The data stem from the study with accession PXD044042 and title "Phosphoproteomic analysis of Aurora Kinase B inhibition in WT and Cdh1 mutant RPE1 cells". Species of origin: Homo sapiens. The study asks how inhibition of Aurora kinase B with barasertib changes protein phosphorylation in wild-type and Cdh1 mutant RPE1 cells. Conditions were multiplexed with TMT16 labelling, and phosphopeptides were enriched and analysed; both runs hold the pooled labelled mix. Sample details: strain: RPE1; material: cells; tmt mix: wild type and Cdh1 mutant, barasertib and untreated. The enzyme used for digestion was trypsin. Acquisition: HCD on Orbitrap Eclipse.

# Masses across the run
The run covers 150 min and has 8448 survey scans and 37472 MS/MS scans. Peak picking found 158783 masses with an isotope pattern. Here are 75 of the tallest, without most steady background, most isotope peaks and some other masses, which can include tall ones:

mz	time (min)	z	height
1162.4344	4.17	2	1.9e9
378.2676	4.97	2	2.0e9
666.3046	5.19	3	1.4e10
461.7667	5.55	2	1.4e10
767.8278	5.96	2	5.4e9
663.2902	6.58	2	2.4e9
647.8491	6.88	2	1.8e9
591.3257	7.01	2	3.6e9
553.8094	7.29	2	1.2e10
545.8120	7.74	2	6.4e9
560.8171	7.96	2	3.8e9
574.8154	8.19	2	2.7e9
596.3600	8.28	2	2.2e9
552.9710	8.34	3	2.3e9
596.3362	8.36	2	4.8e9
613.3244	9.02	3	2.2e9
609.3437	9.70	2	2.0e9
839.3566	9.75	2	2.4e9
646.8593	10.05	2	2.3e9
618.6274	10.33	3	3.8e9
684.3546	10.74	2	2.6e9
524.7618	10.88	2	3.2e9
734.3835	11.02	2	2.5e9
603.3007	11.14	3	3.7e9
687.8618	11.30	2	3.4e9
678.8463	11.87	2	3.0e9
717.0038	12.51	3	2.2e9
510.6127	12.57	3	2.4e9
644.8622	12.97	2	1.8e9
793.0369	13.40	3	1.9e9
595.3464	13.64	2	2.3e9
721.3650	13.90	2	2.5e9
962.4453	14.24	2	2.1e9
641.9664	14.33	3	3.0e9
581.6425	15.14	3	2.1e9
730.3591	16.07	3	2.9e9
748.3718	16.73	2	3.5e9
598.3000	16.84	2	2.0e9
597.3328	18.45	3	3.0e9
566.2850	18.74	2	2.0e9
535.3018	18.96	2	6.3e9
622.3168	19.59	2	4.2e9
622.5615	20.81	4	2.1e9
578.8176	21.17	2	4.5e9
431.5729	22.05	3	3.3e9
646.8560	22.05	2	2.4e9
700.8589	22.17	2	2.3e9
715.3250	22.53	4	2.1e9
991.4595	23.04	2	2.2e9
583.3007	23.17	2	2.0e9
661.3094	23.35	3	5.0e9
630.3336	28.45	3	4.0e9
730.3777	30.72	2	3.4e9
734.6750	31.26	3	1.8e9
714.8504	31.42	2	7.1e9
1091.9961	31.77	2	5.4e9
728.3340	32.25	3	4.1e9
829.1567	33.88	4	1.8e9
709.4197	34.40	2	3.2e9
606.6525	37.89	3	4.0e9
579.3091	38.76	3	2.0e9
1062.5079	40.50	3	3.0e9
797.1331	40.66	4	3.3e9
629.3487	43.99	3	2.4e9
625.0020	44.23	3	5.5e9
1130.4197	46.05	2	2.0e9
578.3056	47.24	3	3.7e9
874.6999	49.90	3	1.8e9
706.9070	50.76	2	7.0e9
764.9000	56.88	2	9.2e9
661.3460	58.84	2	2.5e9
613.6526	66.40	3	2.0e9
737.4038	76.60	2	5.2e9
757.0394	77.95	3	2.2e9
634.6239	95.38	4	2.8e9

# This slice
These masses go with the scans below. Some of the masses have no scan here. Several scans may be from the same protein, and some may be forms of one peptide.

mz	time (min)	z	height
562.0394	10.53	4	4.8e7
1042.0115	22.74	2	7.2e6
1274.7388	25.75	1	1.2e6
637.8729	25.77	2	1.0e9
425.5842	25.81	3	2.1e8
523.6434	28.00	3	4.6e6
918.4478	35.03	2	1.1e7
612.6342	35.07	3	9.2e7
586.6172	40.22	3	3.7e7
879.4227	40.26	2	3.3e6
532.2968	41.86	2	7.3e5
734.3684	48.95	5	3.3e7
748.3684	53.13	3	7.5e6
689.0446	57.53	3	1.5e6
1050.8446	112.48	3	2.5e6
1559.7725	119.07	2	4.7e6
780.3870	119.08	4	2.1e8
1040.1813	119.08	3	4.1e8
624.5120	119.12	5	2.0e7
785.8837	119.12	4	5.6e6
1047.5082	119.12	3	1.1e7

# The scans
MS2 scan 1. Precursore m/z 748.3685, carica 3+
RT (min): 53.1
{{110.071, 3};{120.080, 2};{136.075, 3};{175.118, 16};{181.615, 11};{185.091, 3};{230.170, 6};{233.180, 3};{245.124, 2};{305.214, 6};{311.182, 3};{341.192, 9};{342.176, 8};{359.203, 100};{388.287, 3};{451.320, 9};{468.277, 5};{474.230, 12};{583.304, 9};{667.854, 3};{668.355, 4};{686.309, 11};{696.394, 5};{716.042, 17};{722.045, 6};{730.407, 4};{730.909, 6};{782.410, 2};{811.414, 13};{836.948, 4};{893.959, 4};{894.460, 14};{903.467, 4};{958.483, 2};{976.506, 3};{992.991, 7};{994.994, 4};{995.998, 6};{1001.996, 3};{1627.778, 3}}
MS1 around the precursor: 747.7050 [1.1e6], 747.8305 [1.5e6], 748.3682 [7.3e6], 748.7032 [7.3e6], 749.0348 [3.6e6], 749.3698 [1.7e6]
Matches:
* [TMTpro]-YDLDFK[TMTpro]S[Phospho]PDDPSR (99%)
From: Alpha-enolase (ENO1, P06733)
Fragment ions:
120.080,Imm-F
136.075,Imm-Y
175.118,y1
185.091,internal-PS
245.124,y2-NH3
305.214,whole tag
341.192,y3-H2O
342.176,y3-NH3
359.203,y3
468.277,b1
474.230,y4
583.304,b2
667.854,y9-H3PO4++
668.355,y9-H3PO4++ 13C
686.309,y6
696.394,b3
730.407,b7-H3PO4++
730.909,b7-H3PO4++ 13C
811.414,b4
893.959,b10-H3PO4++
958.483,b5

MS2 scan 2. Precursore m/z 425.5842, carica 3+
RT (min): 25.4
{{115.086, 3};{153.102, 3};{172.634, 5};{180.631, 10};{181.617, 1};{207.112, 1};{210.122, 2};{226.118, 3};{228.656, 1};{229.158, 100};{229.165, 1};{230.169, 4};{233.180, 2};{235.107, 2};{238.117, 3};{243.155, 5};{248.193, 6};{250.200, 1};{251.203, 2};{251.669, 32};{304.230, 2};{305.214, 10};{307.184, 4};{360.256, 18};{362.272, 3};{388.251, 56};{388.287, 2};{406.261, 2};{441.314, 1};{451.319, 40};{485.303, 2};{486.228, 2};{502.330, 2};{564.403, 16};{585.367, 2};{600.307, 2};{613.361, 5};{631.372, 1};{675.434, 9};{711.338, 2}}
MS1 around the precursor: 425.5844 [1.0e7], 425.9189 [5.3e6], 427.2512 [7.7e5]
Matches:
* [Acetyl]-EPGRTQIK[TMTpro] (90%)
From: Organic solute transporter subunit alpha (SLC51A, Q86UW1)
Fragment ions:
305.214,whole tag
388.251,y4-H2O++
451.319,y1
564.403,y2
675.434,y3-NH3
711.338,b6

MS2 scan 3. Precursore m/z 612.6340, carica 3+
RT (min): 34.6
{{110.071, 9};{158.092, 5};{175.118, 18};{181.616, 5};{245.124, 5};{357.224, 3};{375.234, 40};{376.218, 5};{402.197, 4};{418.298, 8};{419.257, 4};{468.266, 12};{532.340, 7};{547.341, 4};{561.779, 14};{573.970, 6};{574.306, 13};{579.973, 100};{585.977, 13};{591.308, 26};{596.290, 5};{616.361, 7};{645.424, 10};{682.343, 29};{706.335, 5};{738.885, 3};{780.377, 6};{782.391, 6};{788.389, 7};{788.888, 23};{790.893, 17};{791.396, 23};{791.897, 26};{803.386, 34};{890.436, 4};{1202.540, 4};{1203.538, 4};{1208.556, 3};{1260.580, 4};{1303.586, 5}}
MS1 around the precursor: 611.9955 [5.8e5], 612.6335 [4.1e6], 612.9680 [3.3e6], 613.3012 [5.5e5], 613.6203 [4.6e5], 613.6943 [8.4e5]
Matches:
* [TMTpro]-LES[Phospho]YRPDTDLSR (99%)
From: Cyclin-Y (CCNY, Q8ND76)
Fragment ions:
158.092,y1-NH3
175.118,y1
245.124,y2-NH3
357.224,y3-H2O
375.234,y3
402.197,y7++
418.298,b1
468.266,b5-H3PO4++
547.341,b2
561.779,y9++
574.306,b7-H3PO4++
579.973,precursor-H3PO4+++
591.308,y5
596.290,y10-H3PO4++
616.361,b3-H3PO4
682.343,b9-H3PO4++
706.335,y6
738.885,b10-H3PO4++
803.386,y7

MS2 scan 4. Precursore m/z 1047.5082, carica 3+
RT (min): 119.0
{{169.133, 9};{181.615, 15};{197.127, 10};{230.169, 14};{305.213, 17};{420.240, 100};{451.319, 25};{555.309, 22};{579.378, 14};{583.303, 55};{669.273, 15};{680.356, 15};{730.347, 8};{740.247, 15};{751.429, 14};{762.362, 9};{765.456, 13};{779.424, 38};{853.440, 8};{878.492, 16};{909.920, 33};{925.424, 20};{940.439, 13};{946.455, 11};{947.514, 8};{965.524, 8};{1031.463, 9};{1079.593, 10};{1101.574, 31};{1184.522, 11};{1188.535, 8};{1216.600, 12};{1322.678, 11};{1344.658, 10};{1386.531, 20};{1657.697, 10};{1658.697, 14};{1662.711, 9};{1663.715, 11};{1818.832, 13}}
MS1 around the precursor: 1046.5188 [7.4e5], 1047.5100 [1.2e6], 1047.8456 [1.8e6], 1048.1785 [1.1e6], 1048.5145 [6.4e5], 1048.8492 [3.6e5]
Matches:
* [TMTpro]-DYPVVSIEDPFDQDDWGAWQK[TMTpro] with a sodium ion in place of a proton (+21.982 Da); the site is not settled (90%)
From: Alpha-enolase (ENO1, P06733)
Fragment ions:
169.133,internal-PV-CO
197.127,internal-PV
305.213,whole tag
420.240,b1
451.319,y1
555.309,a2
579.378,y2
583.303,b2
680.356,b3
730.347,y9++
740.247,internal-PFDQDD[Cation:Na]
751.429,a4
765.456,y3
779.424,b4
878.492,b5
909.920,y12++
947.514,b6-H2O
965.524,b6
1079.593,y6
1216.600,y7
1322.678,b9
1818.832,y12

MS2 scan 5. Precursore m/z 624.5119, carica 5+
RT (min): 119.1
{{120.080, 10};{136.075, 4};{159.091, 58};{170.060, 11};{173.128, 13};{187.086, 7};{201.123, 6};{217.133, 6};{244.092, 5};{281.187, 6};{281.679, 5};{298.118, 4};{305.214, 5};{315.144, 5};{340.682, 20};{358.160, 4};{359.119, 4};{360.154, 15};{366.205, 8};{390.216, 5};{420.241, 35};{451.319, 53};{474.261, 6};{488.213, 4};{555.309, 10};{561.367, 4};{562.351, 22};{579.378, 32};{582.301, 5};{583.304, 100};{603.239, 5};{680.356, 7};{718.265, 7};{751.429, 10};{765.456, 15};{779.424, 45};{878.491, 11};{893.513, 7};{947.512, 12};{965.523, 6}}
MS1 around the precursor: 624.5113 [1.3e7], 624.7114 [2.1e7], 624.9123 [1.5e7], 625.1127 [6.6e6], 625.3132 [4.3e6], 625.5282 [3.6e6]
Against scan 4, the neutral mass is about 21.98 Da lighter. The peaks in common include that scan's b2, b3, b4, b5, b6, y1, y2 and y3.
Matches:
* [TMTpro]-DYPVVSIEDPFDQDDWGAWQK[TMTpro] (99%)
From: Alpha-enolase (ENO1, P06733)
Fragment ions:
120.080,Imm-F
136.075,Imm-Y
159.091,Imm-W
173.128,internal-SI-CO
201.123,internal-SI
244.092,internal-DQ
281.679,y2-NH3++
305.214,whole tag
315.144,internal-WQ
358.160,internal-IED
359.119,internal-DQD
360.154,internal-DPF
420.241,b1
451.319,y1
488.213,internal-PFDQ
555.309,a2
561.367,y2-H2O
562.351,y2-NH3
579.378,y2
583.304,b2
603.239,internal-PFDQD
680.356,b3
718.265,internal-PFDQDD
751.429,a4
765.456,y3
779.424,b4
878.491,b5
893.513,y5
947.512,b6-H2O
965.523,b6

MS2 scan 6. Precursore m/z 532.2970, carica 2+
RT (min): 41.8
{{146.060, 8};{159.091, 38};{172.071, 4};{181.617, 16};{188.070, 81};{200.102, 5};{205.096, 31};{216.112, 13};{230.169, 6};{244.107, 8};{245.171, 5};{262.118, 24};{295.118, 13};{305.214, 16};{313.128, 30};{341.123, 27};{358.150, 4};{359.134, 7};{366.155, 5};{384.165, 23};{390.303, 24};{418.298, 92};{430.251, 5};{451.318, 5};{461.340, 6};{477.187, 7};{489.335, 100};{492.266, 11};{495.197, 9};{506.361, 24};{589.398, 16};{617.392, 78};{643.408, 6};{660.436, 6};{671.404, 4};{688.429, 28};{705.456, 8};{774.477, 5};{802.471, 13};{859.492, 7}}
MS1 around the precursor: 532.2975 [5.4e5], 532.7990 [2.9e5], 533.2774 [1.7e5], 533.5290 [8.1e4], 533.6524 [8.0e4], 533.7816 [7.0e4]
Matches:
* [TMTpro]-LAQANGW (99%)
From: Alpha-enolase (ENO1, P06733)
Fragment ions:
159.091,Imm-W
172.071,internal-NG
200.102,internal-AQ
205.096,y1
244.107,y2-H2O
262.118,y2
305.214,whole tag
358.150,y3-H2O
359.134,y3-NH3
390.303,a1
418.298,b1
461.340,a2
489.335,b2
589.398,a3
617.392,b3
660.436,a4
671.404,b4-NH3
688.429,b4
774.477,a5
802.471,b5
859.492,b6

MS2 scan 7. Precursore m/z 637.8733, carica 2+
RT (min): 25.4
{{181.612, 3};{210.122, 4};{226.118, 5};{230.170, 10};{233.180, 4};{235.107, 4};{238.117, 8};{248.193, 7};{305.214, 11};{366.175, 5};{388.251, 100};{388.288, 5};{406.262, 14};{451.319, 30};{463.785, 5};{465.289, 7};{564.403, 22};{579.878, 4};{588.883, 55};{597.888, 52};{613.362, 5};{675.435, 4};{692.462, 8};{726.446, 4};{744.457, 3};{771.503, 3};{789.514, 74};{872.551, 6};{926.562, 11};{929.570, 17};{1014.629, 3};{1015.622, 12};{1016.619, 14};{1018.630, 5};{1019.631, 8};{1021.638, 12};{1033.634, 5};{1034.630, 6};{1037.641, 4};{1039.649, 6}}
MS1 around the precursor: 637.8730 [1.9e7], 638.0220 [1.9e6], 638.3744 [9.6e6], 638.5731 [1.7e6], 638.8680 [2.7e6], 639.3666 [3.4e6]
Matches:
* [Acetyl]-EPGRTQIK[TMTpro] (90%)
From: Organic solute transporter subunit alpha (SLC51A, Q86UW1)
Fragment ions:
305.214,whole tag
388.251,y4-H2O++
451.319,y1
564.403,y2
675.435,y3-NH3
692.462,y3

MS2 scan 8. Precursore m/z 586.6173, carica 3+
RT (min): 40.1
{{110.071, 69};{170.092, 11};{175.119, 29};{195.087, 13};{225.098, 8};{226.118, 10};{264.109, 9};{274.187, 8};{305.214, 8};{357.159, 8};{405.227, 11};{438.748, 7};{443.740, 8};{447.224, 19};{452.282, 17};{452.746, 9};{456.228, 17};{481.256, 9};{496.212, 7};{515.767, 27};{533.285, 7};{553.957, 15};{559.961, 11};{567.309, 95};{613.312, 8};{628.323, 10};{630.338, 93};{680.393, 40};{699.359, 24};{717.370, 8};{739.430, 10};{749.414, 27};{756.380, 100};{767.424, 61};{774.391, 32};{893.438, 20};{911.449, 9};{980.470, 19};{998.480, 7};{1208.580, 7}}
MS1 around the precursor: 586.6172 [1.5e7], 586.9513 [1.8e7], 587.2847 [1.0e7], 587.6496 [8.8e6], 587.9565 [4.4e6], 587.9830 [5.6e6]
Matches:
* [TMTpro]-FDLSHGS[Phospho]PQMVR (99%)
From: Kinase suppressor of Ras 1 (KSR1, Q8IVT5)
Fragment ions:
110.071,Imm-H
175.119,y1
195.087,internal-HG
225.098,internal-SH
226.118,internal-PQ
274.187,y2
305.214,whole tag
357.159,internal-PQM
405.227,y3
443.740,b5-H2O++
447.224,y8-H3PO4++
452.282,b1
452.746,b5++
456.228,internal-PQMV
481.256,b6++
496.212,y8++
515.767,b7-H3PO4++
533.285,y4
553.957,precursor-H3PO4+++
567.309,b2
613.312,y5-NH3
628.323,b9-H3PO4++
630.338,y5
680.393,b3
699.359,y6-H3PO4
739.430,a4
749.414,b4-H2O
756.380,y7-H3PO4
767.424,b4
893.438,y8-H3PO4
980.470,y9-H3PO4
1208.580,y11-H3PO4

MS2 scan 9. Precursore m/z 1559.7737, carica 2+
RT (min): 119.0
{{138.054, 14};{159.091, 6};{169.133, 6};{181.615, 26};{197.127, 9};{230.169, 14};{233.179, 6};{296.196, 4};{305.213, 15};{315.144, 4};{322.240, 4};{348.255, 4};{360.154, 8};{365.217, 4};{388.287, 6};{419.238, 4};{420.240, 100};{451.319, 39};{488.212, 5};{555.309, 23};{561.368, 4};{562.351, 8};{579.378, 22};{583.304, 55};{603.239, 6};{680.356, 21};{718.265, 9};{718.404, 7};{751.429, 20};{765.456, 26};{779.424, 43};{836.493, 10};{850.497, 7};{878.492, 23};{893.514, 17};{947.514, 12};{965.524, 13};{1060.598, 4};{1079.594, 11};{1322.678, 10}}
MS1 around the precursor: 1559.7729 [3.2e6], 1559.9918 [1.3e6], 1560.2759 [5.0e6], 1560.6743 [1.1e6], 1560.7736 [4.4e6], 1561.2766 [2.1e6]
The same neutral mass as scan 5, at another charge and at about the same time. The peaks in common include scan 5's b3, b4, b5, b6, y1, y2, y3 and y5.
Matches:
* [TMTpro]-DYPVVSIEDPFDQDDWGAWQK[TMTpro] (99%)
From: Alpha-enolase (ENO1, P06733)
Fragment ions:
159.091,Imm-W
169.133,internal-PV-CO
197.127,internal-PV
296.196,internal-PVV
305.213,whole tag
315.144,internal-WQ
360.154,internal-DPF
420.240,b1
451.319,y1
488.212,internal-PFDQ
555.309,a2
561.368,y2-H2O
562.351,y2-NH3
579.378,y2
583.304,b2
603.239,internal-PFDQD
680.356,b3
718.265,internal-PFDQDD
751.429,a4
765.456,y3
779.424,b4
836.493,y4
850.497,a5
878.492,b5
893.514,y5
947.514,b6-H2O
965.524,b6
1060.598,b7-H2O
1079.594,y6
1322.678,b9

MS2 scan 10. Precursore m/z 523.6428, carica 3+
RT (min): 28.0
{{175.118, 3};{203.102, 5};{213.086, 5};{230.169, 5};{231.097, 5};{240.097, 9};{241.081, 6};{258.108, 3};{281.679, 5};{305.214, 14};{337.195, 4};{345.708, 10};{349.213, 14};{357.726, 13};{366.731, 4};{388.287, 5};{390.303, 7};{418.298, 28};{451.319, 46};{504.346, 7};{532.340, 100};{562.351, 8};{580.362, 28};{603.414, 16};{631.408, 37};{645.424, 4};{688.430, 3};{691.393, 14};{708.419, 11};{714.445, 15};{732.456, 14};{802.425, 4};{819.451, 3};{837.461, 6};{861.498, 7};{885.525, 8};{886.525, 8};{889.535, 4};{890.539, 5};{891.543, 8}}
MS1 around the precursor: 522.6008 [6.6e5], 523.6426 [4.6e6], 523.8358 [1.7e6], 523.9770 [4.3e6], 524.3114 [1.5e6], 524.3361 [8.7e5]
Matches:
* [TMTpro]-LNVTEQEK[TMTpro] (99%)
From: Alpha-enolase (ENO1, P06733)
Fragment ions:
203.102,internal-TE-CO
213.086,internal-TE-H2O
231.097,internal-TE
240.097,internal-EQ-H2O
258.108,internal-EQ
281.679,y2-H2O++
305.214,whole tag
345.708,y3-H2O++
390.303,a1
418.298,b1
451.319,y1
504.346,a2
532.340,b2
562.351,y2-H2O
580.362,y2
603.414,a3
631.408,b3
691.393,y3-NH3
708.419,y3
714.445,b4-H2O
732.456,b4
819.451,y4-H2O
837.461,y4
861.498,b5

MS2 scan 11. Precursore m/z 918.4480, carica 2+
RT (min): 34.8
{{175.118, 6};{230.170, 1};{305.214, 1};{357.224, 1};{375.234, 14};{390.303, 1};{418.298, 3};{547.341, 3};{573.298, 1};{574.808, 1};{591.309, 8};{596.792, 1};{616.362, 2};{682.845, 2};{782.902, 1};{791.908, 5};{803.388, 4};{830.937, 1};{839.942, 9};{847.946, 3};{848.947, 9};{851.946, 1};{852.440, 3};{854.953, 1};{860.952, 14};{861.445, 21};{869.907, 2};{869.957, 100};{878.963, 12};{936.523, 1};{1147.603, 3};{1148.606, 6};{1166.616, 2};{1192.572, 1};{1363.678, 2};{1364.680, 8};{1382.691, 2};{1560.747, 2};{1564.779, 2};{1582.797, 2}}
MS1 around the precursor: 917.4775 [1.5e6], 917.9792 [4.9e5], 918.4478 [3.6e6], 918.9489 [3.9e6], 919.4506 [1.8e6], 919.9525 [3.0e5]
The same neutral mass as scan 3, in a different charge state and at about the same time. Shared peaks include that scan's b1, b2, y1, y3, y5 and y7.
Matches:
* [TMTpro]-LES[Phospho]YRPDTDLSR (99%)
From: Cyclin-Y (CCNY, Q8ND76)
Fragment ions:
175.118,y1
305.214,whole tag
357.224,y3-H2O
375.234,y3
390.303,a1
418.298,b1
547.341,b2
573.298,y5-H2O
591.309,y5
616.362,b3-H3PO4
803.388,y7
1147.603,b7-H3PO4
1363.678,b9-H3PO4

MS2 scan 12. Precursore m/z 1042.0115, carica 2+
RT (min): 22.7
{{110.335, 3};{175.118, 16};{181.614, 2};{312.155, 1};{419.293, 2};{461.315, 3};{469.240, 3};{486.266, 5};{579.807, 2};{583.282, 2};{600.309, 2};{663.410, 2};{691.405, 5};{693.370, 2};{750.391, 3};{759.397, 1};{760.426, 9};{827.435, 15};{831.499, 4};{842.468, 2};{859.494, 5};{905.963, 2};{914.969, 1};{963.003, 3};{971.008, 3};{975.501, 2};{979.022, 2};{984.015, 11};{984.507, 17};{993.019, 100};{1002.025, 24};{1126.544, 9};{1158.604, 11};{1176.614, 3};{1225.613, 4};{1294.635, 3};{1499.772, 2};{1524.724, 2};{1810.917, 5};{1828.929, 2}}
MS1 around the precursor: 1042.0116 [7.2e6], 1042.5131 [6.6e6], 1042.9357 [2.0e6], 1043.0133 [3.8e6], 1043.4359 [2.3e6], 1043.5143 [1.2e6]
Matches:
* [TMTpro]-RTES[Phospho]VPSDINNPVDR (99%)
From: Kinase suppressor of Ras 1 (KSR1, Q8IVT5)
Fragment ions:
175.118,y1
312.155,internal-PVD
461.315,b1
469.240,y4-NH3
486.266,y4
579.807,b8-H3PO4++
583.282,y5-NH3
600.309,y5
663.410,a3
691.405,b3
693.370,b10-H3PO4++
750.391,b11-H3PO4++
760.426,b4-H3PO4
827.435,y7
859.494,b5-H3PO4
905.963,b14-H3PO4++
993.019,precursor-H3PO4++
1126.544,y10
1158.604,b8-H3PO4
1225.613,y11
1294.635,y12-H3PO4
1499.772,b11-H3PO4
1524.724,y14-H3PO4
1810.917,b14-H3PO4

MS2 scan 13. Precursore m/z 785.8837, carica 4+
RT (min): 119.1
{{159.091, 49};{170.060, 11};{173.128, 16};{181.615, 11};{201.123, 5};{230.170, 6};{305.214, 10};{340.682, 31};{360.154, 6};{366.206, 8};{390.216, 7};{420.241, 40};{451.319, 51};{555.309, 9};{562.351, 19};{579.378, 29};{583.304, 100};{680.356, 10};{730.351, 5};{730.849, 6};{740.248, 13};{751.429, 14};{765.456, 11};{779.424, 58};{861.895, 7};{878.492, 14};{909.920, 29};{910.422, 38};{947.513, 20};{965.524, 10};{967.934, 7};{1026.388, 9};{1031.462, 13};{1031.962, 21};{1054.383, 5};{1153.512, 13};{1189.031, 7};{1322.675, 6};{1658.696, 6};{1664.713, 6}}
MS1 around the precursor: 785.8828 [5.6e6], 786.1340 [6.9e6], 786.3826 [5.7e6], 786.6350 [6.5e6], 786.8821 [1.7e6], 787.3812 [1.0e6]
Same neutral mass as scan 4, at another charge and at about the same time. A modification may sit on another residue here, which would move the fragments between the two sites. Shared peaks include scan 4's b4, b5, b6, b9, y1, y2, y3 and y12++.
Matches:
* [TMTpro]-DYPVVSIEDPFDQDDWGAWQK[TMTpro] + a sodium ion in place of a proton (+21.982 Da) (site open) (90%)
From: Alpha-enolase (ENO1, P06733)
Fragment ions:
159.091,Imm-W
173.128,internal-SI-CO
201.123,internal-SI
305.214,whole tag
360.154,internal-DPF
420.241,b1
451.319,y1
555.309,a2
562.351,y2-NH3
579.378,y2
583.304,b2
680.356,b3
740.248,internal-PFD[Cation:Na]QDD
751.429,a4
765.456,y3
779.424,b4
878.492,b5
909.920,y12++
910.422,y12++ 13C
947.513,b6-H2O
965.524,b6
1031.962,y14++
1322.675,b9

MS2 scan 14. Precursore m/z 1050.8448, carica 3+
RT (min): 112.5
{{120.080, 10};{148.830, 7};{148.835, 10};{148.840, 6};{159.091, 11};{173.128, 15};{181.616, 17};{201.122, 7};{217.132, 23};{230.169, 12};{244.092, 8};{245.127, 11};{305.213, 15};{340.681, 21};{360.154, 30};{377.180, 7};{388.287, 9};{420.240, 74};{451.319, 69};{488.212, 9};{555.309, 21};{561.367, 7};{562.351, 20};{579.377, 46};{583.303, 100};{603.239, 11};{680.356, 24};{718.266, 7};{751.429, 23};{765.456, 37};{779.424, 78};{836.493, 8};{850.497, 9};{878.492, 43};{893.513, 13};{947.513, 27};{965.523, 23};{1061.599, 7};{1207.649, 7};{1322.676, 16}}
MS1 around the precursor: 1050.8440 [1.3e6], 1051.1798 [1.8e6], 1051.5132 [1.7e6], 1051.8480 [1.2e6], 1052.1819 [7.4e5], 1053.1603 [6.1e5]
Against scan 9, the neutral mass is about 31.98 Da heavier. Recurring here: scan 9's b5, b6, b9, y1, y2, y3, y4 and y5.
Matches:
* [TMTpro]-DYPVVSIEDPFDQDDW[Dioxidation]GAWQK[TMTpro] (80%)
* something unlisted (20%)
From: Alpha-enolase (ENO1, P06733), if the peptide is right
Fragment ions:
120.080,Imm-F
159.091,Imm-W
173.128,internal-SI-CO
201.122,internal-SI
217.132,internal-PF-CO
244.092,internal-DQ
245.127,internal-PF
305.213,whole tag
360.154,internal-DPF
420.240,b1
451.319,y1
488.212,internal-PFDQ
555.309,a2
561.367,y2-H2O
562.351,y2-NH3
579.377,y2
583.303,b2
603.239,internal-PFDQD
680.356,b3
718.266,internal-PFDQDD
751.429,a4
765.456,y3
779.424,b4
836.493,y4
850.497,a5
878.492,b5
893.513,y5
947.513,b6-H2O
965.523,b6
1207.649,b8
1322.676,b9

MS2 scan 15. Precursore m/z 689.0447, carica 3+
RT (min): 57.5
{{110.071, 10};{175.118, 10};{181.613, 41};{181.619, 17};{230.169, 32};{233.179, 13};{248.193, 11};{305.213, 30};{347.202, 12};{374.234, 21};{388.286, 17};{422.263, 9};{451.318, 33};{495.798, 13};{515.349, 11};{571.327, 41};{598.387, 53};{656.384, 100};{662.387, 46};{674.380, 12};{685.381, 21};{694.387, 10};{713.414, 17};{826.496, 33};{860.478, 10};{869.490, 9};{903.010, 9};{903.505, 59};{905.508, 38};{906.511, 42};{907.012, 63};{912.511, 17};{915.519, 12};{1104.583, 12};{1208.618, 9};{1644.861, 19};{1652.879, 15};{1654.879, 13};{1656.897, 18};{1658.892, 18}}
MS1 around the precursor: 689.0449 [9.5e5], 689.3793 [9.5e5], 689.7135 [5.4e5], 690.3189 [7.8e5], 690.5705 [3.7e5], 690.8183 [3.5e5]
Matches:
* [TMTpro]-S[Phospho]GK[TMTpro]YDLDFK[TMTpro] (99%)
From: Alpha-enolase (ENO1, P06733)
Fragment ions:
305.213,whole tag
451.318,y1
571.327,b5-H3PO4++
598.387,y2
656.384,precursor-H3PO4+++
685.381,b7-H3PO4++
713.414,y3
826.496,y4
1104.583,y6

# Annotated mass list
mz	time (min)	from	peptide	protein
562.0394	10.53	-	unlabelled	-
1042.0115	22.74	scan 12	[TMTpro]-RTES[Phospho]VPSDINNPVDR	KSR1
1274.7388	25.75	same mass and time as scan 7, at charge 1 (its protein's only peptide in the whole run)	[Acetyl]-EPGRTQIK[TMTpro]	SLC51A (rests on one peptide)
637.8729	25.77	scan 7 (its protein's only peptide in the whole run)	[Acetyl]-EPGRTQIK[TMTpro]	SLC51A (rests on one peptide)
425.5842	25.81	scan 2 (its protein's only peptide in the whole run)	[Acetyl]-EPGRTQIK[TMTpro]	SLC51A (rests on one peptide)
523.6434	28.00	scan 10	[TMTpro]-LNVTEQEK[TMTpro]	ENO1
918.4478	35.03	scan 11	[TMTpro]-LES[Phospho]YRPDTDLSR	CCNY
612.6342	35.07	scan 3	[TMTpro]-LES[Phospho]YRPDTDLSR	CCNY
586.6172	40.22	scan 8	[TMTpro]-FDLSHGS[Phospho]PQMVR	KSR1
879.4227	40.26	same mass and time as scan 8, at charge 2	[TMTpro]-FDLSHGS[Phospho]PQMVR	KSR1
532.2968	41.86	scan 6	[TMTpro]-LAQANGW	ENO1
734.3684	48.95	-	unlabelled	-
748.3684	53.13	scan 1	[TMTpro]-YDLDFK[TMTpro]S[Phospho]PDDPSR	ENO1
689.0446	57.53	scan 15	[TMTpro]-S[Phospho]GK[TMTpro]YDLDFK[TMTpro]	ENO1
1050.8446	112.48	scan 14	[TMTpro]-DYPVVSIEDPFDQDDW[Dioxidation]GAWQK[TMTpro] (uncertain)	ENO1, if the peptide is right
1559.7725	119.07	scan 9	[TMTpro]-DYPVVSIEDPFDQDDWGAWQK[TMTpro]	ENO1
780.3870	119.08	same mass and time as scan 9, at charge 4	[TMTpro]-DYPVVSIEDPFDQDDWGAWQK[TMTpro]	ENO1
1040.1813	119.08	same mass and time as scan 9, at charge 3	[TMTpro]-DYPVVSIEDPFDQDDWGAWQK[TMTpro]	ENO1
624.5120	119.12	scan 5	[TMTpro]-DYPVVSIEDPFDQDDWGAWQK[TMTpro]	ENO1
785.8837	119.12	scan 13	[TMTpro]-DYPVVSIEDPFDQDDWGAWQK[TMTpro], carrying a sodium ion in place of a proton (+21.982 Da) at an undetermined site	ENO1
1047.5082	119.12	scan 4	[TMTpro]-DYPVVSIEDPFDQDDWGAWQK[TMTpro] with a sodium ion in place of a proton (+21.982 Da) (unlocalised)	ENO1

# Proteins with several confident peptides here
- Scans 1, 4, 5, 6, 9, 10, 13 and 15: 5 peptides of Alpha-enolase (ENO1, P06733). These scans cover residues 82-89, 254-269, 286-306 and 359-365 of its 434 residues. Scan 14 may belong here too.
- Scans 8 and 12: 2 peptides of Kinase suppressor of Ras 1 (KSR1, Q8IVT5). These scans cover residues 328-339 and 403-417 of its 923 residues.